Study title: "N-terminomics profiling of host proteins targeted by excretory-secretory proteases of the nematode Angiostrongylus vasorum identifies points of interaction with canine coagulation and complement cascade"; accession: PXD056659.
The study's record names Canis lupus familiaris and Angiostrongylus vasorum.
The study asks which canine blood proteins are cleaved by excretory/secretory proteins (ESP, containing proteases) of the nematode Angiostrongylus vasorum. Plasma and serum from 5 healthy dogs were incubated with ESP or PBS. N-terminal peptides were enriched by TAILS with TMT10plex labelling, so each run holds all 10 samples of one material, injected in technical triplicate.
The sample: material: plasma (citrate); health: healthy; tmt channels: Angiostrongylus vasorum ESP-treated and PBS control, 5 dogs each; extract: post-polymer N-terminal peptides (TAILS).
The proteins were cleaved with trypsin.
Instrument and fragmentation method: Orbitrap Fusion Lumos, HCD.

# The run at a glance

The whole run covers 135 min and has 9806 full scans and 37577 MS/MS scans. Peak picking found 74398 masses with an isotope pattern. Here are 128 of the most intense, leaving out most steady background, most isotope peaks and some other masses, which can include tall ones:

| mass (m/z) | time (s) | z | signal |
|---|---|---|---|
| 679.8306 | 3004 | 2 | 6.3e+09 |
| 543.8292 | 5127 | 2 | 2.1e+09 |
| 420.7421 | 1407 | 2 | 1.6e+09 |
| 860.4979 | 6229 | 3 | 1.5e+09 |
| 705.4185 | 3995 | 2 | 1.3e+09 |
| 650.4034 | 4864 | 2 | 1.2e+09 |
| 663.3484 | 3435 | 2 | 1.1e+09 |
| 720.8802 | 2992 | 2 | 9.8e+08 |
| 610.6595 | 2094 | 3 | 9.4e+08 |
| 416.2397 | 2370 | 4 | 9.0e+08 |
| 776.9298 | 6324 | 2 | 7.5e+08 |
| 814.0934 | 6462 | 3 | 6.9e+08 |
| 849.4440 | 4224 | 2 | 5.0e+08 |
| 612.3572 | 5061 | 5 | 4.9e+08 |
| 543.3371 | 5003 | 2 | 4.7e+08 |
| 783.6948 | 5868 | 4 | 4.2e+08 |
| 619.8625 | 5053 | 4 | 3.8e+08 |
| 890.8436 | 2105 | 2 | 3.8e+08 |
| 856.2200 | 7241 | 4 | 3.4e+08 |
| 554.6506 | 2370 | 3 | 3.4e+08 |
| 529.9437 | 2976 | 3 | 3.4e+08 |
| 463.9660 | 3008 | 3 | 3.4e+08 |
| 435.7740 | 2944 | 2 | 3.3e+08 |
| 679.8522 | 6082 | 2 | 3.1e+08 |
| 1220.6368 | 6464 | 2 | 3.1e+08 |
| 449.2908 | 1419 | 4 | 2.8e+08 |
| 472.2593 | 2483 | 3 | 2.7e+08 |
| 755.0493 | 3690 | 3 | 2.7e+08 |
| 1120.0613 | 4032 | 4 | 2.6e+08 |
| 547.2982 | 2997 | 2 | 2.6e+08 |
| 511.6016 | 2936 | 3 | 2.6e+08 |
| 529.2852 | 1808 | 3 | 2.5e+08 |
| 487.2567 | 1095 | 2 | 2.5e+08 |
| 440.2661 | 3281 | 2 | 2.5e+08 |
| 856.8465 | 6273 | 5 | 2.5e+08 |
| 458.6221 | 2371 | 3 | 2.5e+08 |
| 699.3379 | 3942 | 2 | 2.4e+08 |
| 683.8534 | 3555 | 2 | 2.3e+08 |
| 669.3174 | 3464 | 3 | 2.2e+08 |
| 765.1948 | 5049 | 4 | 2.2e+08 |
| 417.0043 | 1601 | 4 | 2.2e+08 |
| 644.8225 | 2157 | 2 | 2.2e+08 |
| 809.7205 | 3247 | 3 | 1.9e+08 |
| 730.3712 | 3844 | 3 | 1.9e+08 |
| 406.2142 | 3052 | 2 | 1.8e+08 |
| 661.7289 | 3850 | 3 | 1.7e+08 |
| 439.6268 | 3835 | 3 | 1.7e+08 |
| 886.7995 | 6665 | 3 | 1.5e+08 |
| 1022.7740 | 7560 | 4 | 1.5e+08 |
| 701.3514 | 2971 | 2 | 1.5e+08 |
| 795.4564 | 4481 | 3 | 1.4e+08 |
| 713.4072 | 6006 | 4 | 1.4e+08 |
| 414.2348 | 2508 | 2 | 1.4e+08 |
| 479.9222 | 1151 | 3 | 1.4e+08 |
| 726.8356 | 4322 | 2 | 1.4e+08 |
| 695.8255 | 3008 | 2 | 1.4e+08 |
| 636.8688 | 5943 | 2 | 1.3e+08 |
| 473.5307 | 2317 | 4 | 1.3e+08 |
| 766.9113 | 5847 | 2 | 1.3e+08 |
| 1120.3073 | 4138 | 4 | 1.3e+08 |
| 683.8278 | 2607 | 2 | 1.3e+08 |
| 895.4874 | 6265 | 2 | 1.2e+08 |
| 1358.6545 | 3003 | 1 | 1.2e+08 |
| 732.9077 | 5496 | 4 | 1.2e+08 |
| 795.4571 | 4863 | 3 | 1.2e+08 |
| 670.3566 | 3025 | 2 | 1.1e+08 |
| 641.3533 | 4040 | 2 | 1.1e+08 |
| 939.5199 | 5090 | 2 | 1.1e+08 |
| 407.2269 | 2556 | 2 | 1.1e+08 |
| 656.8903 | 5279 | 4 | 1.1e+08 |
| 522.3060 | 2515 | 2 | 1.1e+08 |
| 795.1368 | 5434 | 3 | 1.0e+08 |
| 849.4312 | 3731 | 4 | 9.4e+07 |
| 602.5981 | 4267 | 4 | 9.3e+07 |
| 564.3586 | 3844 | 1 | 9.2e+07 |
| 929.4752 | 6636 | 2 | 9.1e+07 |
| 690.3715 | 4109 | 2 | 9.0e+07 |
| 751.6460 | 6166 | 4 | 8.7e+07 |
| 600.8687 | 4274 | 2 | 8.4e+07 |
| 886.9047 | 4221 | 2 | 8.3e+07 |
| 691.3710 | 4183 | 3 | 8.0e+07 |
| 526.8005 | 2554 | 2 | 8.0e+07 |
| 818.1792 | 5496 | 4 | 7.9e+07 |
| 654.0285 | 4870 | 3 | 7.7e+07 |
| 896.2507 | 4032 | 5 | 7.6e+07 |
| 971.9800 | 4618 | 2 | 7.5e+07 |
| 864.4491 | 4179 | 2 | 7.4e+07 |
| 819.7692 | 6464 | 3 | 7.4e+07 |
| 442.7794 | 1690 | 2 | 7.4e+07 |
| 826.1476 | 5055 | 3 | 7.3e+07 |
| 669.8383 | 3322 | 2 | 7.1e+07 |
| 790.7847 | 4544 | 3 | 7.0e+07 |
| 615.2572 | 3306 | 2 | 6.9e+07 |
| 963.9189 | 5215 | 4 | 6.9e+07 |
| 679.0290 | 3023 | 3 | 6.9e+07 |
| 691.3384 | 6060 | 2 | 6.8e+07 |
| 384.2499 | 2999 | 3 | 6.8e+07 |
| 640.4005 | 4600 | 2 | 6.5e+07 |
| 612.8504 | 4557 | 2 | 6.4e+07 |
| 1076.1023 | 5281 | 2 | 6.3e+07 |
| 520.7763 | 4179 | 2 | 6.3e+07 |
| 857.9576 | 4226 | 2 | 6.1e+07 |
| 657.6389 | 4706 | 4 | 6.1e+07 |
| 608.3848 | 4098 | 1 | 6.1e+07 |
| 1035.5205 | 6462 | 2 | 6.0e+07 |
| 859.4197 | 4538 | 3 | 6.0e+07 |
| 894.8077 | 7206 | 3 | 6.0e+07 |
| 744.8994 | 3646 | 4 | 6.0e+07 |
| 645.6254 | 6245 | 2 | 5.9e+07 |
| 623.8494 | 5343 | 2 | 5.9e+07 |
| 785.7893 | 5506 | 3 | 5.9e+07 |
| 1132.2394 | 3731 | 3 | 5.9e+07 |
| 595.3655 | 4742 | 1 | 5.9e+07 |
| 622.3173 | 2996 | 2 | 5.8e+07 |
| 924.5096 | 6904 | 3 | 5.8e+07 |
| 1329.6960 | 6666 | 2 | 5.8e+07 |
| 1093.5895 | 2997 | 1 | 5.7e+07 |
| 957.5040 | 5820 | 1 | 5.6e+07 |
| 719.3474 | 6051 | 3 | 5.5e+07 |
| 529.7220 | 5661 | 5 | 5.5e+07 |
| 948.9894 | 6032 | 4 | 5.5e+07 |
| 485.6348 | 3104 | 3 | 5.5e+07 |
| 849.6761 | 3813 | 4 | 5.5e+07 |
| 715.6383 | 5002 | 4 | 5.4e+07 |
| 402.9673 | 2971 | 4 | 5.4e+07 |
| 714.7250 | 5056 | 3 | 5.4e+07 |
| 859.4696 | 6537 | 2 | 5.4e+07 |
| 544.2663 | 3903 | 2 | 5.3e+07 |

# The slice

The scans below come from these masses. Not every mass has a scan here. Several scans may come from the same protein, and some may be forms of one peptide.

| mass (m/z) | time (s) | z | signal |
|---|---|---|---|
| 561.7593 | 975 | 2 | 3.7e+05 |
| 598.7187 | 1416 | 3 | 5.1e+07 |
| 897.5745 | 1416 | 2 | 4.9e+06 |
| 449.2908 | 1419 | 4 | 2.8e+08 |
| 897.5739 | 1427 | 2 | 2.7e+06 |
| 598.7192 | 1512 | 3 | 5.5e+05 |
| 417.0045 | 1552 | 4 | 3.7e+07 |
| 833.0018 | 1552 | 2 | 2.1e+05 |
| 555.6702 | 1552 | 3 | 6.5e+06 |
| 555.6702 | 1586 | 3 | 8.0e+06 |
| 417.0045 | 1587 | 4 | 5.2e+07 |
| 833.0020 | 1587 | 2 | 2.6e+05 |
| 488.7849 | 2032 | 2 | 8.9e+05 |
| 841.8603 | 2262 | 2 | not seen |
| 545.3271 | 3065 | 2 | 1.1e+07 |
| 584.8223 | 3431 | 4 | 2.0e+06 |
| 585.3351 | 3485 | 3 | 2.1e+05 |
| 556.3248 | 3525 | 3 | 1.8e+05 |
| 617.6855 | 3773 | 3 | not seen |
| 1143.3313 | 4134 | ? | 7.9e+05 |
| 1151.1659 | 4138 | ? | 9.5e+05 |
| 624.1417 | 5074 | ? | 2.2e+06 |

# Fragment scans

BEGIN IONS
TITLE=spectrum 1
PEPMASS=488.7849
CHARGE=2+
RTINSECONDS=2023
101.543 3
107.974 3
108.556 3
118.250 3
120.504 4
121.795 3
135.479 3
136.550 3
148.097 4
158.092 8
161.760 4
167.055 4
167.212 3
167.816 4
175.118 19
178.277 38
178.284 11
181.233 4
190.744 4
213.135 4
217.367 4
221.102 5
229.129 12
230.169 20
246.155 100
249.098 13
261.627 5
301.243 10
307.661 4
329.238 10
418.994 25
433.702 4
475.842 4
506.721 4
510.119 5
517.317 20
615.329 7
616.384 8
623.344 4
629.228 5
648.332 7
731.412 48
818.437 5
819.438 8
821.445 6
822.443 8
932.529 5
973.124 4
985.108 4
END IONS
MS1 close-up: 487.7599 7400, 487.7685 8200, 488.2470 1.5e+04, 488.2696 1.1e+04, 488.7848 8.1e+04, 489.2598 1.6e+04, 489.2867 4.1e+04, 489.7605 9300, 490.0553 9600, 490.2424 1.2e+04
What each peak is:
| m/z | ion |
|---|---|
| 175.12 | y(1) |
| 246.16 | y(2) |
| 648.33 | y(6) |
| 329.24 | b(1) |
| 517.32 | b(3) |
| 616.38 | b(4) |
| 731.41 | b(5) |
| 158.09 | y(1)-NH3 |
| 229.13 | y(2)-NH3 |
| 301.24 | a(1) |
| 230.17 | tag ion |
Candidate peptides: {"(tmt)-VSTVDAR": "95%"}

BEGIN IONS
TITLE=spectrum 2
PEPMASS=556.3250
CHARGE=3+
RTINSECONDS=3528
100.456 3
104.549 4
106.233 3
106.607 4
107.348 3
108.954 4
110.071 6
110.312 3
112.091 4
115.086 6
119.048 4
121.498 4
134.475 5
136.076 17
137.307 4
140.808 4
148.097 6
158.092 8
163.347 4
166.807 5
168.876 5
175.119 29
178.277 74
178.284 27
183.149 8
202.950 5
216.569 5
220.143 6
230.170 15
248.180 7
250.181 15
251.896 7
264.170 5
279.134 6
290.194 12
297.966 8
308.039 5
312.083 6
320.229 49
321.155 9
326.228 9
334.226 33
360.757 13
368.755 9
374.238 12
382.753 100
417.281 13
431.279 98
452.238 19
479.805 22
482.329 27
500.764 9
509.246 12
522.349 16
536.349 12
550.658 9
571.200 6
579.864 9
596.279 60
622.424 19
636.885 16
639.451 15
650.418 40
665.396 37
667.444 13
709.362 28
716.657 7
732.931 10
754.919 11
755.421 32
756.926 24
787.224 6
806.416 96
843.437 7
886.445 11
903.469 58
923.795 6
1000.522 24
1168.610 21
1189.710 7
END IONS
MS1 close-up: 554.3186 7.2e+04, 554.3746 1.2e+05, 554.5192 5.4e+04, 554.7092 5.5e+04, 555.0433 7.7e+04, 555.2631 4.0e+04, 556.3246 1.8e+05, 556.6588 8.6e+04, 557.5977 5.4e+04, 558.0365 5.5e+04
What each peak is:
| m/z | ion |
|---|---|
| 175.12 | y(1) |
| 509.25 | y(5) |
| 596.28 | y(6) |
| 709.36 | y(7) |
| 806.42 | y(8) |
| 903.47 | y(9) |
| 452.24 | y(9)++ |
| 1000.52 | y(10) |
| 500.76 | y(10)++ |
| 1168.61 | y(12) |
| 250.18 | b(2)++ |
| 667.44 | b(4) |
| 334.23 | b(4)++ |
| 382.75 | b(5)++ |
| 431.28 | b(6)++ |
| 479.81 | b(7)++ |
| 536.35 | b(8)++ |
| 579.86 | b(9)++ |
| 636.89 | b(11)++ |
| 665.40 | b(12)++ |
| 158.09 | y(1)-NH3 |
| 321.16 | y(2)-NH3 |
| 886.45 | y(9)-NH3 |
| 482.33 | b(2)-NH3 |
| 290.19 | b(3)-NH3++ |
| 650.42 | b(4)-NH3 |
| 374.24 | b(5)-NH3++ |
| 639.45 | a(4) |
| 136.08 | immonium Y |
| 230.17 | tag ion |
Candidate peptides: {"(tmt)-LRPAPPPISGGGYR": "99%"}

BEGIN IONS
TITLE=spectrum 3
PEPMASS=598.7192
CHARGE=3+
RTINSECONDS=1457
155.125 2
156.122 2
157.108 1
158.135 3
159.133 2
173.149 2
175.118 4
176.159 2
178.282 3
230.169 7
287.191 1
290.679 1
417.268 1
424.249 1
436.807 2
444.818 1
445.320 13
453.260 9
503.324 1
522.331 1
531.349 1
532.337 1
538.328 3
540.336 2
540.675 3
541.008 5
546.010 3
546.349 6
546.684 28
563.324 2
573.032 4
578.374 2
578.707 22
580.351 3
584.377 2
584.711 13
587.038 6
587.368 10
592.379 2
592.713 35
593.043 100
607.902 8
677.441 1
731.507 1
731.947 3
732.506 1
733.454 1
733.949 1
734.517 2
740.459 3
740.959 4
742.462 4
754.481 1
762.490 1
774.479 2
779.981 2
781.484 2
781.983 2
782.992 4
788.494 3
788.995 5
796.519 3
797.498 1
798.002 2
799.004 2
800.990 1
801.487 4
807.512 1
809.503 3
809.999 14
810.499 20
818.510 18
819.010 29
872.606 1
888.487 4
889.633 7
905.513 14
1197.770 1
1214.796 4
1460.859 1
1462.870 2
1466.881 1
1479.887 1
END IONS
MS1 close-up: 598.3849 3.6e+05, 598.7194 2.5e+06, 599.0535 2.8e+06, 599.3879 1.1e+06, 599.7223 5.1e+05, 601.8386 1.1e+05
What each peak is:
| m/z | ion |
|---|---|
| 175.12 | y(1) |
| 889.63 | y(3) |
| 445.32 | y(3)++ |
| 1214.80 | y(6) |
| 607.90 | y(6)++ |
| 754.48 | y(8)++ |
| 503.32 | y(8)+++ |
| 287.19 | b(1) |
| 424.25 | b(2) |
| 580.35 | b(3) |
| 290.68 | b(3)++ |
| 905.51 | b(6) |
| 453.26 | b(6)++ |
| 157.11 | y(1)-H2O |
| 872.61 | y(3)-NH3 |
| 436.81 | y(3)-NH3++ |
| 1197.77 | y(6)-NH3 |
| 677.44 | y(7)-NH3++ |
| 563.32 | b(3)-NH3 |
| 888.49 | b(6)-NH3 |
| 592.71 | precursor-H2O+++ |
| 593.04 | precursor-NH3+++ |
| 230.17 | tag ion |
Candidate peptides: {"(tmt)-GHRPLDK(tmt)K(tmt)R": "90%"}

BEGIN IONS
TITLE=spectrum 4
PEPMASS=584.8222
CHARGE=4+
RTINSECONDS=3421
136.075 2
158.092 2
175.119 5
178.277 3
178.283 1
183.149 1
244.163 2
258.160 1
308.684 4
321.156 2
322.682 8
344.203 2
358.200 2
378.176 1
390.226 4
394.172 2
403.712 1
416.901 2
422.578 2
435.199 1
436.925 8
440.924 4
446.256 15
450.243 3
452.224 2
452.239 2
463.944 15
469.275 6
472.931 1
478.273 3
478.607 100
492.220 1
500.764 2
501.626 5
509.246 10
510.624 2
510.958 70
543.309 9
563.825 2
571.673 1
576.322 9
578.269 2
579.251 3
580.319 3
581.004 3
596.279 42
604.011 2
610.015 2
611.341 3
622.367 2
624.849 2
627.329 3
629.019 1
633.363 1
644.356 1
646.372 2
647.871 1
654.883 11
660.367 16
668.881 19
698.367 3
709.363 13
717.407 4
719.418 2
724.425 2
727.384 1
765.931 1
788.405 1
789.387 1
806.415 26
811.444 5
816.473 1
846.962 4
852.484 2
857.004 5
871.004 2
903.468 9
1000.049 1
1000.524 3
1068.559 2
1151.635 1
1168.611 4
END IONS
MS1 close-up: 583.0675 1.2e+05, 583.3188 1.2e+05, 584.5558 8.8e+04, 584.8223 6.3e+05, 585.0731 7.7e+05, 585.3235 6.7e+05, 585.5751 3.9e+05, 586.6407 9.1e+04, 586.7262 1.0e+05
Against scan 2, this peptide measures about 669.31 Da heavier. Recurring here: scan 2's y(6), y(7), y(8), y(9), y(9)++, y(10), y(10)++ and y(12). Moved by the same mass, divided by the ion's charge: scan 2's b(4)++ to 668.88 (b(10)++ here), b(5)++ to 717.41 (b(11)++ here), b(6)++ to 765.93 (b(12)++ here), b(8)++ to 871.00 (b(14)++ here), b(12)++ to 1000.05 (b(18)++ here).
What each peak is:
| m/z | ion |
|---|---|
| 175.12 | y(1) |
| 452.22 | y(4) |
| 509.25 | y(5) |
| 596.28 | y(6) |
| 709.36 | y(7) |
| 806.42 | y(8) |
| 403.71 | y(8)++ |
| 903.47 | y(9) |
| 452.24 | y(9)++ |
| 1000.52 | y(10) |
| 500.76 | y(10)++ |
| 1168.61 | y(12) |
| 811.44 | y(16)++ |
| 846.96 | y(17)++ |
| 258.16 | b(2)++ |
| 644.36 | b(3) |
| 322.68 | b(3)++ |
| 358.20 | b(4)++ |
| 450.24 | b(6)++ |
| 390.23 | b(8)+++ |
| 633.36 | b(9)++ |
| 422.58 | b(9)+++ |
| 668.88 | b(10)++ |
| 446.26 | b(10)+++ |
| 717.41 | b(11)++ |
| 478.61 | b(11)+++ |
| 765.93 | b(12)++ |
| 510.96 | b(12)+++ |
| 543.31 | b(13)+++ |
| 871.00 | b(14)++ |
| 581.00 | b(14)+++ |
| 610.02 | b(15)+++ |
| 629.02 | b(16)+++ |
| 1000.05 | b(18)++ |
| 158.09 | y(1)-NH3 |
| 321.16 | y(2)-NH3 |
| 378.18 | y(3)-NH3 |
| 435.20 | y(4)-NH3 |
| 492.22 | y(5)-NH3 |
| 578.27 | y(6)-H2O |
| 579.25 | y(6)-NH3 |
| 788.41 | y(8)-H2O |
| 789.39 | y(8)-NH3 |
| 627.33 | b(3)-NH3 |
| 698.37 | b(4)-NH3 |
| 1151.64 | b(8)-NH3 |
| 576.32 | b(8)-NH3++ |
| 624.85 | b(9)-NH3++ |
| 660.37 | b(10)-NH3++ |
| 580.32 | precursor-H2O++++ |
| 622.37 | internal PSLRPA |
| 136.08 | immonium Y |
Candidate peptides: {"(tmt)-REEAPSLRPAPPPISGGGYR": "99%"}

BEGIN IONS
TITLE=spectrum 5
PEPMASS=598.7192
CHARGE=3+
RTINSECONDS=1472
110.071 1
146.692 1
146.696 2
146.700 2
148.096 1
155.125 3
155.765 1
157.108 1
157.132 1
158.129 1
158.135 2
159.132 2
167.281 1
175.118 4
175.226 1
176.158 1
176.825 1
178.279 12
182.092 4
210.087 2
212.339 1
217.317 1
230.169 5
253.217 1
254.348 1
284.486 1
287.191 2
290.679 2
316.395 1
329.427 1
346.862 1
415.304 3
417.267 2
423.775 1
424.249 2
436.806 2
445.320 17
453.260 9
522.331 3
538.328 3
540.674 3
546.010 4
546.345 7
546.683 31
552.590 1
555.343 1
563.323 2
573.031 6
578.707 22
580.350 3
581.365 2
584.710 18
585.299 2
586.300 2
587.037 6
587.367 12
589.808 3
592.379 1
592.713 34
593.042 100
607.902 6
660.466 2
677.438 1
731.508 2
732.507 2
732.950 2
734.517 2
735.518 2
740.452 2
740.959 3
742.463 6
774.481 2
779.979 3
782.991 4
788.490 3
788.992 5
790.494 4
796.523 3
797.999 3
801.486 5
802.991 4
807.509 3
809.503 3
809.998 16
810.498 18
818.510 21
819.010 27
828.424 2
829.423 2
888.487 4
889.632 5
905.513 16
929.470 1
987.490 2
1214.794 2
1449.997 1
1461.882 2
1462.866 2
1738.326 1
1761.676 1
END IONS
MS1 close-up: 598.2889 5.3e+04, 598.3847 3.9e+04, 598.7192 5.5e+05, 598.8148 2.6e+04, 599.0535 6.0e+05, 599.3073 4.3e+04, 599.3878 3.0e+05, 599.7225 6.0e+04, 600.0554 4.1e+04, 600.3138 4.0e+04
The same precursor as scan 3 and at about the same time. The peaks in common include scan 3's b(3)++, b(6), b(6)++, y(1), y(3), y(3)++, y(6) and y(6)++.
What each peak is:
| m/z | ion |
|---|---|
| 175.12 | y(1) |
| 889.63 | y(3) |
| 445.32 | y(3)++ |
| 1214.79 | y(6) |
| 607.90 | y(6)++ |
| 287.19 | b(1) |
| 424.25 | b(2) |
| 580.35 | b(3) |
| 290.68 | b(3)++ |
| 905.51 | b(6) |
| 453.26 | b(6)++ |
| 157.11 | y(1)-H2O |
| 436.81 | y(3)-NH3++ |
| 677.44 | y(7)-NH3++ |
| 563.32 | b(3)-NH3 |
| 888.49 | b(6)-NH3 |
| 592.71 | precursor-H2O+++ |
| 593.04 | precursor-NH3+++ |
| 110.07 | immonium H |
| 230.17 | tag ion |
Candidate peptides: {"(tmt)-GHRPLDK(tmt)K(tmt)R": "95%"}

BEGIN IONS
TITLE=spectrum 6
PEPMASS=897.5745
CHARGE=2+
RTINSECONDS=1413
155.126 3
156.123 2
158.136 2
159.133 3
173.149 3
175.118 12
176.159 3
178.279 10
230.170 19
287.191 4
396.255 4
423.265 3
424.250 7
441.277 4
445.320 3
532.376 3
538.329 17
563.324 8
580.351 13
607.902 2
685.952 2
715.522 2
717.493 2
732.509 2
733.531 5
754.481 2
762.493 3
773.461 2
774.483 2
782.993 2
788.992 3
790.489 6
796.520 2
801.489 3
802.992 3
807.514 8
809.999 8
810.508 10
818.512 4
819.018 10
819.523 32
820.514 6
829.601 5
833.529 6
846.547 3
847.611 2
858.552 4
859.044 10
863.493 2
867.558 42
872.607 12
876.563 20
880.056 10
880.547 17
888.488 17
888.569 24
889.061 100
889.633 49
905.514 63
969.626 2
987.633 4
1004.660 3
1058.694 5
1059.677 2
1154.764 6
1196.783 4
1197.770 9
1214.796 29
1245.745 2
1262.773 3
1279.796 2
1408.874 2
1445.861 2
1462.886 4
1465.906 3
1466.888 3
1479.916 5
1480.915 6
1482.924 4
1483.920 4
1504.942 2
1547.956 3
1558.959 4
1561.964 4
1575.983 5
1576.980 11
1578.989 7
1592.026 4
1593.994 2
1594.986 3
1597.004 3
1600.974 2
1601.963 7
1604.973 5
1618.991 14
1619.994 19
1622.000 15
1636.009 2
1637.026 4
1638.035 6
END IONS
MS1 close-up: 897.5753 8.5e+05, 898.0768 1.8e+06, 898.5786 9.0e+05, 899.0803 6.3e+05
The same neutral mass as scan 3, at another charge. Recurring here: scan 3's b(2), b(3), b(6), y(1), y(3), y(6), y(6)++ and y(8)++.
What each peak is:
| m/z | ion |
|---|---|
| 175.12 | y(1) |
| 532.38 | y(2) |
| 889.63 | y(3) |
| 1004.66 | y(4) |
| 1214.80 | y(6) |
| 607.90 | y(6)++ |
| 685.95 | y(7)++ |
| 754.48 | y(8)++ |
| 287.19 | b(1) |
| 424.25 | b(2) |
| 580.35 | b(3) |
| 790.49 | b(5) |
| 905.51 | b(6) |
| 1262.77 | b(7) |
| 872.61 | y(3)-NH3 |
| 987.63 | y(4)-NH3 |
| 1196.78 | y(6)-H2O |
| 1197.77 | y(6)-NH3 |
| 563.32 | b(3)-NH3 |
| 773.46 | b(5)-NH3 |
| 888.49 | b(6)-NH3 |
| 1245.75 | b(7)-NH3 |
| 396.26 | a(2) |
| 762.49 | a(5) |
| 888.57 | precursor-H2O++ |
| 889.06 | precursor-NH3++ |
| 715.52 | internal K(tmt)K(tmt) |
| 230.17 | tag ion |
Candidate peptides: {"(tmt)-GHRPLDK(tmt)K(tmt)R": "98%"}

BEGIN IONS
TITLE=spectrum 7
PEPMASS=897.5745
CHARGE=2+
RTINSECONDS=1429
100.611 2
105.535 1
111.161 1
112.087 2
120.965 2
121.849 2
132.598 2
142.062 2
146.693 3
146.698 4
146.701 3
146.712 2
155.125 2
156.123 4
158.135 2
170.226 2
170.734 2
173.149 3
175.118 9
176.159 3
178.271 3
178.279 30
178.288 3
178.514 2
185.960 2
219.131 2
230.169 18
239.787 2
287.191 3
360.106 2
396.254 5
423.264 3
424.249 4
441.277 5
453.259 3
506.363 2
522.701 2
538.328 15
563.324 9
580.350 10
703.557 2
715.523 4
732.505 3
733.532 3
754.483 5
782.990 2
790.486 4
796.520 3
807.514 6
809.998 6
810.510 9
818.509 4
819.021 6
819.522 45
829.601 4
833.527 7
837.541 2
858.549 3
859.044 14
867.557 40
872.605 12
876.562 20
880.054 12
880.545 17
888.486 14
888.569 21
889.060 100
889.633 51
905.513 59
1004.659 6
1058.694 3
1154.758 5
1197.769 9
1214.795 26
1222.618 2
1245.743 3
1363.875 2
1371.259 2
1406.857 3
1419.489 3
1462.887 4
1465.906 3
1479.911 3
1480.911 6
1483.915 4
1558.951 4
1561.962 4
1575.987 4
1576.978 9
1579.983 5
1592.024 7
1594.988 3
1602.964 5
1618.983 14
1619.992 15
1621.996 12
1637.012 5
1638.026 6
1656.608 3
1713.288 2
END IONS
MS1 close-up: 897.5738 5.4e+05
Same precursor as scan 6 and at about the same time. The peaks in common include that scan's b(3), b(5), b(6), y(1), y(3), y(4), y(6) and y(8)++.
What each peak is:
| m/z | ion |
|---|---|
| 175.12 | y(1) |
| 889.63 | y(3) |
| 1004.66 | y(4) |
| 1214.80 | y(6) |
| 754.48 | y(8)++ |
| 287.19 | b(1) |
| 424.25 | b(2) |
| 580.35 | b(3) |
| 790.49 | b(5) |
| 905.51 | b(6) |
| 453.26 | b(6)++ |
| 810.51 | b(8)++ |
| 872.61 | y(3)-NH3 |
| 1197.77 | y(6)-NH3 |
| 563.32 | b(3)-NH3 |
| 888.49 | b(6)-NH3 |
| 1245.74 | b(7)-NH3 |
| 396.25 | a(2) |
| 888.57 | precursor-H2O++ |
| 889.06 | precursor-NH3++ |
| 715.52 | internal K(tmt)K(tmt) |
| 112.09 | immonium R-NH3 |
| 230.17 | tag ion |
Candidate peptides: {"(tmt)-GHRPLDK(tmt)K(tmt)R": "90%"}

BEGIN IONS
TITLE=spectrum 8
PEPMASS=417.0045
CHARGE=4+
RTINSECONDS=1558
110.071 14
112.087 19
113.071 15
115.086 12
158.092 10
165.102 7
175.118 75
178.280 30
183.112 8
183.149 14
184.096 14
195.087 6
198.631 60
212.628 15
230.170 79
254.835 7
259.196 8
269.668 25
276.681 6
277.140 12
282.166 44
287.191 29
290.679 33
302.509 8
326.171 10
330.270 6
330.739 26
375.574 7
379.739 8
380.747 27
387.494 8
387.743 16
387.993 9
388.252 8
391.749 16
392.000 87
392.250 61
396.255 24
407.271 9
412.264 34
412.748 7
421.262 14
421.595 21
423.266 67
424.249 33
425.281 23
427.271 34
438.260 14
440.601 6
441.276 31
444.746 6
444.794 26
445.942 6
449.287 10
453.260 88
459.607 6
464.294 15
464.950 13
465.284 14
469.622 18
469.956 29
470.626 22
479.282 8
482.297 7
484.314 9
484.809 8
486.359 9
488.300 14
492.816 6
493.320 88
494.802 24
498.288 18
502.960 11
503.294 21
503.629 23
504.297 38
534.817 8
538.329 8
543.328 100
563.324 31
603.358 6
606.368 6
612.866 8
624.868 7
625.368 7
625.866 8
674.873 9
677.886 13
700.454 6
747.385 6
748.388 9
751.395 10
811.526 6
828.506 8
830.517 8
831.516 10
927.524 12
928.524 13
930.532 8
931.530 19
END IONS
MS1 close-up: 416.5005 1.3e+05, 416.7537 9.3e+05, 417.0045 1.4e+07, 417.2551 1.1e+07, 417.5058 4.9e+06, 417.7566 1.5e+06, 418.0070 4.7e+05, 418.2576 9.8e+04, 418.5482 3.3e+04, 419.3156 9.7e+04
Compared with scan 6, the neutral mass is about 129.15 Da lighter. Recurring here: scan 6's b(1), b(2) and y(1). Shifted by that mass, divided by the ion's charge: scan 6's y(6)++ to 543.33.
What each peak is:
| m/z | ion |
|---|---|
| 175.12 | y(1) |
| 380.75 | y(3)++ |
| 438.26 | y(4)++ |
| 494.80 | y(5)++ |
| 543.33 | y(6)++ |
| 287.19 | b(1) |
| 424.25 | b(2) |
| 212.63 | b(2)++ |
| 290.68 | b(3)++ |
| 453.26 | b(6)++ |
| 302.51 | b(6)+++ |
| 158.09 | y(1)-NH3 |
| 534.82 | y(6)-NH3++ |
| 612.87 | y(7)-NH3++ |
| 563.32 | b(3)-NH3 |
| 282.17 | b(3)-NH3++ |
| 444.75 | b(6)-NH3++ |
| 259.20 | a(1) |
| 396.26 | a(2) |
| 412.75 | precursor-NH3++++ |
| 326.17 | internal PLD |
| 110.07 | immonium H |
| 112.09 | immonium R-NH3 |
| 230.17 | tag ion |
Candidate peptides: {"(tmt)-GHRPLDK(succ)K(tmt)R": "90%"}

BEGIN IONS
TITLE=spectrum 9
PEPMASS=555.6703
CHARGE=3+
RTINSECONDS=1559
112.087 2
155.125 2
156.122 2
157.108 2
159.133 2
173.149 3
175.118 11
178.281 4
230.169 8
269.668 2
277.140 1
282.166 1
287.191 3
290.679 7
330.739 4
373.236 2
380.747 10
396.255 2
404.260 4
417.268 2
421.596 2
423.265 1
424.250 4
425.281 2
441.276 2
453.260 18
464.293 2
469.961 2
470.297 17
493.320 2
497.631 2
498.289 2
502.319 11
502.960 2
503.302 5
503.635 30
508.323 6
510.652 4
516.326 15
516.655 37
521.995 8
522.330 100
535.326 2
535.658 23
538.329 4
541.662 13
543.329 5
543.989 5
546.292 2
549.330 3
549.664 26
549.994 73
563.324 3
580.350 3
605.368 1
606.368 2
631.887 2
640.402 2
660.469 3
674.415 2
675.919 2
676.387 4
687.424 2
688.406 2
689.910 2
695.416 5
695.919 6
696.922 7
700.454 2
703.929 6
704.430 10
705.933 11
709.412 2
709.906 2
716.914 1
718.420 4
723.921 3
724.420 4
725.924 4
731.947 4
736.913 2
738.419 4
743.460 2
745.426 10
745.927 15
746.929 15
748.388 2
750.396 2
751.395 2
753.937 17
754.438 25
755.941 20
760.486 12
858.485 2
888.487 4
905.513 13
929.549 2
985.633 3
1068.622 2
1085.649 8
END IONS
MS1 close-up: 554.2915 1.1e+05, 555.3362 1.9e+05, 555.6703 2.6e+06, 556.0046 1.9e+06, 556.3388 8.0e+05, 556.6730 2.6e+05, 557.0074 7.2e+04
Same neutral mass as scan 8, in a different charge state and at about the same time. A modification may sit on another residue here, which would move the fragments between the two sites. The peaks in common include that scan's b(1), b(2), b(3)++, b(6)++, y(1), y(3)++ and y(6)++.
What each peak is:
| m/z | ion |
|---|---|
| 175.12 | y(1) |
| 760.49 | y(3) |
| 380.75 | y(3)++ |
| 1085.65 | y(6) |
| 543.33 | y(6)++ |
| 689.91 | y(8)++ |
| 287.19 | b(1) |
| 424.25 | b(2) |
| 580.35 | b(3) |
| 290.68 | b(3)++ |
| 905.51 | b(6) |
| 453.26 | b(6)++ |
| 631.89 | b(7)++ |
| 157.11 | y(1)-H2O |
| 743.46 | y(3)-NH3 |
| 858.49 | y(4)-NH3 |
| 1068.62 | y(6)-NH3 |
| 563.32 | b(3)-NH3 |
| 282.17 | b(3)-NH3++ |
| 888.49 | b(6)-NH3 |
| 396.26 | a(2) |
| 549.66 | precursor-H2O+++ |
| 549.99 | precursor-NH3+++ |
| 112.09 | immonium R-NH3 |
| 230.17 | tag ion |
Candidate peptides: {"(tmt)-GHRPLDK(tmt)K(succ)R": "90%"}

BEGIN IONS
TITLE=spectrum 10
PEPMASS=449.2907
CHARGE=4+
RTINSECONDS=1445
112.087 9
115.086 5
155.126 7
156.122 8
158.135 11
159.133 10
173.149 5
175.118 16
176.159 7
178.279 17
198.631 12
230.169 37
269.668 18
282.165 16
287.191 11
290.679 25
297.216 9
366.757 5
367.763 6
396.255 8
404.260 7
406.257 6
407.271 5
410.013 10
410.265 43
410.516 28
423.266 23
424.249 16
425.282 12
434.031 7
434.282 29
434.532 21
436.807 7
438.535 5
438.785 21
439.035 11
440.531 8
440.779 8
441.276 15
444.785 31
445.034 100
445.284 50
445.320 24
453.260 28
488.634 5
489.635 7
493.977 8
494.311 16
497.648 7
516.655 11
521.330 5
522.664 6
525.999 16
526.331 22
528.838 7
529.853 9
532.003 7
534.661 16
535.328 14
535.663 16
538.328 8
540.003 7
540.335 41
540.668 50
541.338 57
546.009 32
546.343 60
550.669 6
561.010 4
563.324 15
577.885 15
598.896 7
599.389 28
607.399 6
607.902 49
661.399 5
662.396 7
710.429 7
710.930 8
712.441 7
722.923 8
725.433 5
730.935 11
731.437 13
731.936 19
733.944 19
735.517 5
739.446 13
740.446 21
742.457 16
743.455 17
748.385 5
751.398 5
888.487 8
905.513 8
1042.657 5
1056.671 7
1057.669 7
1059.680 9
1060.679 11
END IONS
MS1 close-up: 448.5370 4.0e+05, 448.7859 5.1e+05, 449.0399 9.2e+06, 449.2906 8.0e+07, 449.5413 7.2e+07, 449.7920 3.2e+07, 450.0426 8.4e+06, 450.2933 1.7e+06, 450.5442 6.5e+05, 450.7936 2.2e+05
Same neutral mass as scan 6, at another charge. Shared peaks include that scan's b(1), b(2), b(6), y(1) and y(6)++.
What each peak is:
| m/z | ion |
|---|---|
| 175.12 | y(1) |
| 445.32 | y(3)++ |
| 297.22 | y(3)+++ |
| 607.90 | y(6)++ |
| 287.19 | b(1) |
| 424.25 | b(2) |
| 290.68 | b(3)++ |
| 905.51 | b(6) |
| 453.26 | b(6)++ |
| 436.81 | y(3)-NH3++ |
| 598.90 | y(6)-H2O++ |
| 599.39 | y(6)-NH3++ |
| 563.32 | b(3)-NH3 |
| 282.17 | b(3)-NH3++ |
| 888.49 | b(6)-NH3 |
| 396.26 | a(2) |
| 444.79 | precursor-H2O++++ |
| 445.03 | precursor-NH3++++ |
| 112.09 | immonium R-NH3 |
| 230.17 | tag ion |
| 445.28 | precursor-NH3++++ 13C |
Candidate peptides: {"(tmt)-GHRPLDK(tmt)K(tmt)R": "85%"}

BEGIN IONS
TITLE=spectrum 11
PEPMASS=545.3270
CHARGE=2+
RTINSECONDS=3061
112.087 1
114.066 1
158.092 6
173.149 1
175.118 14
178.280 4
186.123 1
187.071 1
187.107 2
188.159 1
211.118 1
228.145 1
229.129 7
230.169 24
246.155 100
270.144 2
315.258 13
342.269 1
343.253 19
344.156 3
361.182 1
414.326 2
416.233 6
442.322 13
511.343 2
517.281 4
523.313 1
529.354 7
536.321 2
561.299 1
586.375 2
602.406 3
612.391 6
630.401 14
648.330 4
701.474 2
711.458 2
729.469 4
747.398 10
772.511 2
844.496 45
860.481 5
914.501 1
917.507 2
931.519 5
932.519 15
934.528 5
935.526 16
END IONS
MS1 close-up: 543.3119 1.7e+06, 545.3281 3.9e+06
Relative to scan 1, the neutral mass is about 113.08 Da heavier. Shared peaks include scan 1's y(1), y(2) and y(6). Moved by the same mass: scan 1's b(1) to 442.32 (b(2) here), b(3) to 630.40 (b(4) here), b(4) to 729.47 (b(5) here), b(5) to 844.50 (b(6) here).
What each peak is:
| m/z | ion |
|---|---|
| 175.12 | y(1) |
| 246.16 | y(2) |
| 361.18 | y(3) |
| 561.30 | y(5) |
| 648.33 | y(6) |
| 747.40 | y(7) |
| 343.25 | b(1) |
| 442.32 | b(2) |
| 529.35 | b(3) |
| 630.40 | b(4) |
| 729.47 | b(5) |
| 844.50 | b(6) |
| 158.09 | y(1)-NH3 |
| 228.15 | y(2)-H2O |
| 229.13 | y(2)-NH3 |
| 344.16 | y(3)-NH3 |
| 511.34 | b(3)-H2O |
| 612.39 | b(4)-H2O |
| 711.46 | b(5)-H2O |
| 315.26 | a(1) |
| 414.33 | a(2) |
| 602.41 | a(4) |
| 701.47 | a(5) |
| 536.32 | precursor-H2O++ |
| 187.07 | internal DA |
| 187.11 | internal VS |
| 112.09 | immonium R-NH3 |
| 230.17 | tag ion |
Candidate peptides: {"(tmt)-IVSTVDAR": "99%"}

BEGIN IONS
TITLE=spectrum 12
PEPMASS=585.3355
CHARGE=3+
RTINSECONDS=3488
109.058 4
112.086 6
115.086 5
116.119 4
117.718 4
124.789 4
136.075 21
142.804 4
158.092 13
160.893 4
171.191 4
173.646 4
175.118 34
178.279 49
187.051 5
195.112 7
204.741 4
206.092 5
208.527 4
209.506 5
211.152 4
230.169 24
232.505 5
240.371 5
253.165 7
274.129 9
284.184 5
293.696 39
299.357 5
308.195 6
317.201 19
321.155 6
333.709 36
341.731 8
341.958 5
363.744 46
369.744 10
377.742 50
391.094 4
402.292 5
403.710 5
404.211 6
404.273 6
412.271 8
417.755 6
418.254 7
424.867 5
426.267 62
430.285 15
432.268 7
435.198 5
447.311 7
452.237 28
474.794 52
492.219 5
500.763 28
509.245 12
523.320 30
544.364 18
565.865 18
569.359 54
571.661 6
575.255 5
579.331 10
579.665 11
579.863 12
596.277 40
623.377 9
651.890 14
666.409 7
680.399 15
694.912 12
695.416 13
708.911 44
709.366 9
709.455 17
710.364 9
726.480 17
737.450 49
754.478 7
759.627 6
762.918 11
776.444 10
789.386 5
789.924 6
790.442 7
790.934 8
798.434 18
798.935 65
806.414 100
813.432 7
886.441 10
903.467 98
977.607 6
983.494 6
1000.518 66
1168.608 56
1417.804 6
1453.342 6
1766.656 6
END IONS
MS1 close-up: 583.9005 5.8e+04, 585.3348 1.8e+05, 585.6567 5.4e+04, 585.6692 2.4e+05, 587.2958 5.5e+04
Against scan 2, the neutral mass is about 87.03 Da heavier. The peaks in common include scan 2's y(6), y(7), y(8), y(9), y(9)++, y(10), y(10)++ and y(12). Shifted by that mass, divided by the ion's charge: that scan's b(2)++ to 293.70 (b(3)++ here), b(4) to 754.48 (b(5) here), b(4)++ to 377.74 (b(5)++ here), b(5)++ to 426.27 (b(6)++ here), b(6)++ to 474.79 (b(7)++ here).
What each peak is:
| m/z | ion |
|---|---|
| 175.12 | y(1) |
| 509.25 | y(5) |
| 596.28 | y(6) |
| 709.37 | y(7) |
| 806.41 | y(8) |
| 403.71 | y(8)++ |
| 903.47 | y(9) |
| 452.24 | y(9)++ |
| 1000.52 | y(10) |
| 500.76 | y(10)++ |
| 1168.61 | y(12) |
| 317.20 | b(1) |
| 430.29 | b(2) |
| 293.70 | b(3)++ |
| 754.48 | b(5) |
| 377.74 | b(5)++ |
| 426.27 | b(6)++ |
| 474.79 | b(7)++ |
| 523.32 | b(8)++ |
| 579.86 | b(9)++ |
| 623.38 | b(10)++ |
| 651.89 | b(11)++ |
| 680.40 | b(12)++ |
| 708.91 | b(13)++ |
| 790.44 | b(14)++ |
| 158.09 | y(1)-NH3 |
| 321.16 | y(2)-NH3 |
| 435.20 | y(4)-NH3 |
| 492.22 | y(5)-NH3 |
| 789.39 | y(8)-NH3 |
| 886.44 | y(9)-NH3 |
| 983.49 | y(10)-NH3 |
| 412.27 | b(2)-H2O |
| 569.36 | b(3)-NH3 |
| 666.41 | b(4)-NH3 |
| 333.71 | b(4)-NH3++ |
| 737.45 | b(5)-NH3 |
| 417.76 | b(6)-NH3++ |
| 402.29 | a(2) |
| 726.48 | a(5) |
| 579.33 | precursor-H2O+++ |
| 195.11 | internal PP |
| 308.20 | internal PPI |
| 112.09 | immonium R-NH3 |
| 136.08 | immonium Y |
| 230.17 | tag ion |
| 579.67 | precursor-H2O+++ 13C |
Candidate peptides: {"(tmt)-SLRPAPPPISGGGYR": "99%"}

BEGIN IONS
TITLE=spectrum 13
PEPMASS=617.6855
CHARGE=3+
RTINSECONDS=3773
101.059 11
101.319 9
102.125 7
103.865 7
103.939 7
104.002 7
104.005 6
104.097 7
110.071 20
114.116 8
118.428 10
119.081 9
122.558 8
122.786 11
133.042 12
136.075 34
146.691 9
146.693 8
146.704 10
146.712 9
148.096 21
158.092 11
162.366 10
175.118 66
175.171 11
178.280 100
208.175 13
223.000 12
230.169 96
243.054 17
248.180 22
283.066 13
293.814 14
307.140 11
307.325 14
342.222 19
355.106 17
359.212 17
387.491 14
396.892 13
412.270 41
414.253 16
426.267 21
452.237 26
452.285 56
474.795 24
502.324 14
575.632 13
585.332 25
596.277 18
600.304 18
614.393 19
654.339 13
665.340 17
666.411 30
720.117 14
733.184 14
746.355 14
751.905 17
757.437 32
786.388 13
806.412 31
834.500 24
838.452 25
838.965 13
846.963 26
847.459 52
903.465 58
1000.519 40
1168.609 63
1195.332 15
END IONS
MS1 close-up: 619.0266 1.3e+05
Against scan 12, this peptide measures about 97.05 Da heavier. Shared peaks include that scan's y(1), y(6), y(8), y(9), y(9)++, y(10) and y(12). Shifted by that mass, divided by the ion's charge: scan 12's b(1) to 414.25 (b(2) here), b(3)++ to 342.22 (b(4)++ here), b(5)++ to 426.27 (b(6)++ here), b(6)++ to 474.80 (b(7)++ here), b(13)++ to 757.44 (b(14)++ here).
What each peak is:
| m/z | ion |
|---|---|
| 175.12 | y(1) |
| 596.28 | y(6) |
| 806.41 | y(8) |
| 903.47 | y(9) |
| 452.24 | y(9)++ |
| 1000.52 | y(10) |
| 1168.61 | y(12) |
| 414.25 | b(2) |
| 342.22 | b(4)++ |
| 426.27 | b(6)++ |
| 474.80 | b(7)++ |
| 757.44 | b(14)++ |
| 838.97 | b(15)++ |
| 158.09 | y(1)-NH3 |
| 654.34 | y(13)-NH3++ |
| 666.41 | b(4)-NH3 |
| 834.50 | b(6)-NH3 |
| 136.08 | immonium Y |
| 230.17 | tag ion |
Candidate peptides: {"(tmt)-PSLRPAPPPISGGGYR": "99%"}

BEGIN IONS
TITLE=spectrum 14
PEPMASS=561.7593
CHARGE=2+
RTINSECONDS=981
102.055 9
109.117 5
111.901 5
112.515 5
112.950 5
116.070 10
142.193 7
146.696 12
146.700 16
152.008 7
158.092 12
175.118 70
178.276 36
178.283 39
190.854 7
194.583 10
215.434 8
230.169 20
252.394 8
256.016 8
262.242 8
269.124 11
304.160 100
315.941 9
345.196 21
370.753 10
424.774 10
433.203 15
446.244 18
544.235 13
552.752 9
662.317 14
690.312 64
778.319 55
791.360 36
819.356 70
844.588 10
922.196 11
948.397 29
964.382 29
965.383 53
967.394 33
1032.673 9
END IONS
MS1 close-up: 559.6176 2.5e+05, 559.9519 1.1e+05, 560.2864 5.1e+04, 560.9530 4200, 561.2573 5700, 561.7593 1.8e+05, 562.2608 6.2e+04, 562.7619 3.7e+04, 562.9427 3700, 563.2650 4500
What each peak is:
| m/z | ion |
|---|---|
| 175.12 | y(1) |
| 304.16 | y(2) |
| 433.20 | y(3) |
| 778.32 | y(6) |
| 345.20 | b(1) |
| 446.24 | b(2) |
| 690.31 | b(4) |
| 819.36 | b(5) |
| 948.40 | b(6) |
| 158.09 | y(1)-NH3 |
| 544.24 | y(4)-H2O |
| 662.32 | a(4) |
| 791.36 | a(5) |
| 552.75 | precursor-H2O++ |
| 102.06 | immonium E |
| 230.17 | tag ion |
Candidate peptides: {"(tmt)-DTDEEER": "95%"}

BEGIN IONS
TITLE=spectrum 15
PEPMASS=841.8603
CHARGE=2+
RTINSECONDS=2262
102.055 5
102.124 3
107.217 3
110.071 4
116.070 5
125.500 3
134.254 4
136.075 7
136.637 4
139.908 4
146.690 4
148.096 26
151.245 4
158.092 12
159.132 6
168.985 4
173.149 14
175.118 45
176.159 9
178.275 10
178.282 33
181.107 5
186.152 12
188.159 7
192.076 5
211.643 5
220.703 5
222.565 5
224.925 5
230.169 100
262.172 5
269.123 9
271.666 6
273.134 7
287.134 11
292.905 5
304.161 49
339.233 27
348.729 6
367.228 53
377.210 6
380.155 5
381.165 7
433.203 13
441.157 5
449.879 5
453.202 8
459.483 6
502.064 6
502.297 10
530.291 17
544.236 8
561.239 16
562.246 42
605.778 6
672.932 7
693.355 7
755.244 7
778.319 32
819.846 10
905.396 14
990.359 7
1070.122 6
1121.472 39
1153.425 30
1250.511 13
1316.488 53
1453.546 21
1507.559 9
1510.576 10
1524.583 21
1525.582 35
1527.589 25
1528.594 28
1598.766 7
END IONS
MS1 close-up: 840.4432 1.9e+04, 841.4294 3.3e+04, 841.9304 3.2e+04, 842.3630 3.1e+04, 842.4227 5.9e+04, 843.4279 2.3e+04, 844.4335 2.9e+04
What each peak is:
| m/z | ion |
|---|---|
| 175.12 | y(1) |
| 304.16 | y(2) |
| 433.20 | y(3) |
| 562.25 | y(4) |
| 778.32 | y(6) |
| 990.36 | y(8) |
| 1153.43 | y(9) |
| 1316.49 | y(10) |
| 367.23 | b(1) |
| 530.29 | b(2) |
| 693.36 | b(3) |
| 905.40 | b(5) |
| 453.20 | b(5)++ |
| 1121.47 | b(7) |
| 561.24 | b(7)++ |
| 1250.51 | b(8) |
| 158.09 | y(1)-NH3 |
| 287.13 | y(2)-NH3 |
| 544.24 | y(4)-H2O |
| 339.23 | a(1) |
| 502.30 | a(2) |
| 102.06 | immonium E |
| 110.07 | immonium H |
| 136.08 | immonium Y |
| 230.17 | tag ion |
Candidate peptides: {"(tmt)-HYYD(-h2o)DTDEEER": "45%", "(tmt)-HYYDD(-h2o)TDEEER": "45%"}
Same sequence; the site is what is uncertain.

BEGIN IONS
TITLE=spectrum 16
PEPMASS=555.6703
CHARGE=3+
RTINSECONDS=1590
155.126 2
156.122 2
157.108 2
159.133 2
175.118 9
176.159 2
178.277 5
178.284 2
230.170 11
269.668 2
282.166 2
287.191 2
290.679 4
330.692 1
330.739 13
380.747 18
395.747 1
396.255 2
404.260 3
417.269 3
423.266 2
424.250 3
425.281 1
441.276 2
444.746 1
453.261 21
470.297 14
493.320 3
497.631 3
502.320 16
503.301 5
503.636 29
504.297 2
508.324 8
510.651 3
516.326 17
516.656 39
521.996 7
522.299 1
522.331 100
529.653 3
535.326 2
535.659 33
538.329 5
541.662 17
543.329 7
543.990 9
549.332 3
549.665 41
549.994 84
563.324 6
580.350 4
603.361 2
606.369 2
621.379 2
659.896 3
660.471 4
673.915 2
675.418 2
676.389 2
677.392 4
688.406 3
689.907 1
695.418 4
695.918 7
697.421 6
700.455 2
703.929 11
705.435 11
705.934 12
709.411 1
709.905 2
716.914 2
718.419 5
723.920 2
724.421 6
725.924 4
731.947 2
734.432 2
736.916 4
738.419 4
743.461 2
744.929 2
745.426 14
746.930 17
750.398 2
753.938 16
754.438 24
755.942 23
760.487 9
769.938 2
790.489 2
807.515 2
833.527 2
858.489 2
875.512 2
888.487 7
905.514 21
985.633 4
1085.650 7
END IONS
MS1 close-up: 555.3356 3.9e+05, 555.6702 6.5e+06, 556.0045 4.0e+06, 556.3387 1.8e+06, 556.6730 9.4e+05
Same precursor as scan 9. A modification may sit on another residue here, which would move the fragments between the two sites. The peaks in common include scan 9's b(6), b(6)++, y(1), y(3), y(3)++, y(6), y(6)++ and y(8)++.
What each peak is:
| m/z | ion |
|---|---|
| 175.12 | y(1) |
| 760.49 | y(3) |
| 380.75 | y(3)++ |
| 875.51 | y(4) |
| 1085.65 | y(6) |
| 543.33 | y(6)++ |
| 621.38 | y(7)++ |
| 689.91 | y(8)++ |
| 287.19 | b(1) |
| 424.25 | b(2) |
| 580.35 | b(3) |
| 290.68 | b(3)++ |
| 790.49 | b(5) |
| 395.75 | b(5)++ |
| 905.51 | b(6) |
| 453.26 | b(6)++ |
| 157.11 | y(1)-H2O |
| 743.46 | y(3)-NH3 |
| 858.49 | y(4)-NH3 |
| 563.32 | b(3)-NH3 |
| 282.17 | b(3)-NH3++ |
| 330.69 | b(4)-NH3++ |
| 888.49 | b(6)-NH3 |
| 444.75 | b(6)-NH3++ |
| 396.26 | a(2) |
| 549.67 | precursor-H2O+++ |
| 549.99 | precursor-NH3+++ |
| 230.17 | tag ion |
Candidate peptides: {"(tmt)-GHRPLDK(succ)K(tmt)R": "90%"}

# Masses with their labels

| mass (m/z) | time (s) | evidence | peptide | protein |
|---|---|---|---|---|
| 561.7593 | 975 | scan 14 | (tmt)-DTDEEER | FGB |
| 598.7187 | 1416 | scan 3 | (tmt)-GHRPLDK(tmt)K(tmt)R | FGB |
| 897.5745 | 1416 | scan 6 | (tmt)-GHRPLDK(tmt)K(tmt)R | FGB |
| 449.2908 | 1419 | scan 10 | (tmt)-GHRPLDK(tmt)K(tmt)R | FGB |
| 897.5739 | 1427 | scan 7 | (tmt)-GHRPLDK(tmt)K(tmt)R | FGB |
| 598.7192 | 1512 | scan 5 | (tmt)-GHRPLDK(tmt)K(tmt)R | FGB |
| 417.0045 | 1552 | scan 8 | (tmt)-GHRPLDK(succ)K(tmt)R | FGB |
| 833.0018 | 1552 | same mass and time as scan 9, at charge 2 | (tmt)-GHRPLDK(tmt)K(succ)R | FGB |
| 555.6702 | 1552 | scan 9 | (tmt)-GHRPLDK(tmt)K(succ)R | FGB |
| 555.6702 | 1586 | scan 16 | (tmt)-GHRPLDK(succ)K(tmt)R | FGB |
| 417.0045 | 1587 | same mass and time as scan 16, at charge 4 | (tmt)-GHRPLDK(succ)K(tmt)R | FGB |
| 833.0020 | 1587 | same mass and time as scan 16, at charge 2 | (tmt)-GHRPLDK(succ)K(tmt)R | FGB |
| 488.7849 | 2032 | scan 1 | (tmt)-VSTVDAR | FGB |
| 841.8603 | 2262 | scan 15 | (tmt)-HYYD(-h2o)DTDEEER (site uncertain) | FGB |
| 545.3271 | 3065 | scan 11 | (tmt)-IVSTVDAR | FGB |
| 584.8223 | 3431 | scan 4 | (tmt)-REEAPSLRPAPPPISGGGYR | FGB |
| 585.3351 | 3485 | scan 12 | (tmt)-SLRPAPPPISGGGYR | FGB |
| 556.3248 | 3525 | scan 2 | (tmt)-LRPAPPPISGGGYR | FGB |
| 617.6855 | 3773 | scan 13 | (tmt)-PSLRPAPPPISGGGYR | FGB |
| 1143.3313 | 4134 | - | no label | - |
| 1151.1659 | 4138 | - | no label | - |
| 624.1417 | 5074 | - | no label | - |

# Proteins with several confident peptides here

- Scans 1, 2, 3, 4, 5, 6, 7, 8, 9, 10, 11, 12, 13, 14, 15 and 16: 9 peptides of Fibrinogen beta chain (FGB, A0A8C0SGZ1, Canis lupus). These scans cover residues 30-76 of its 495 residues.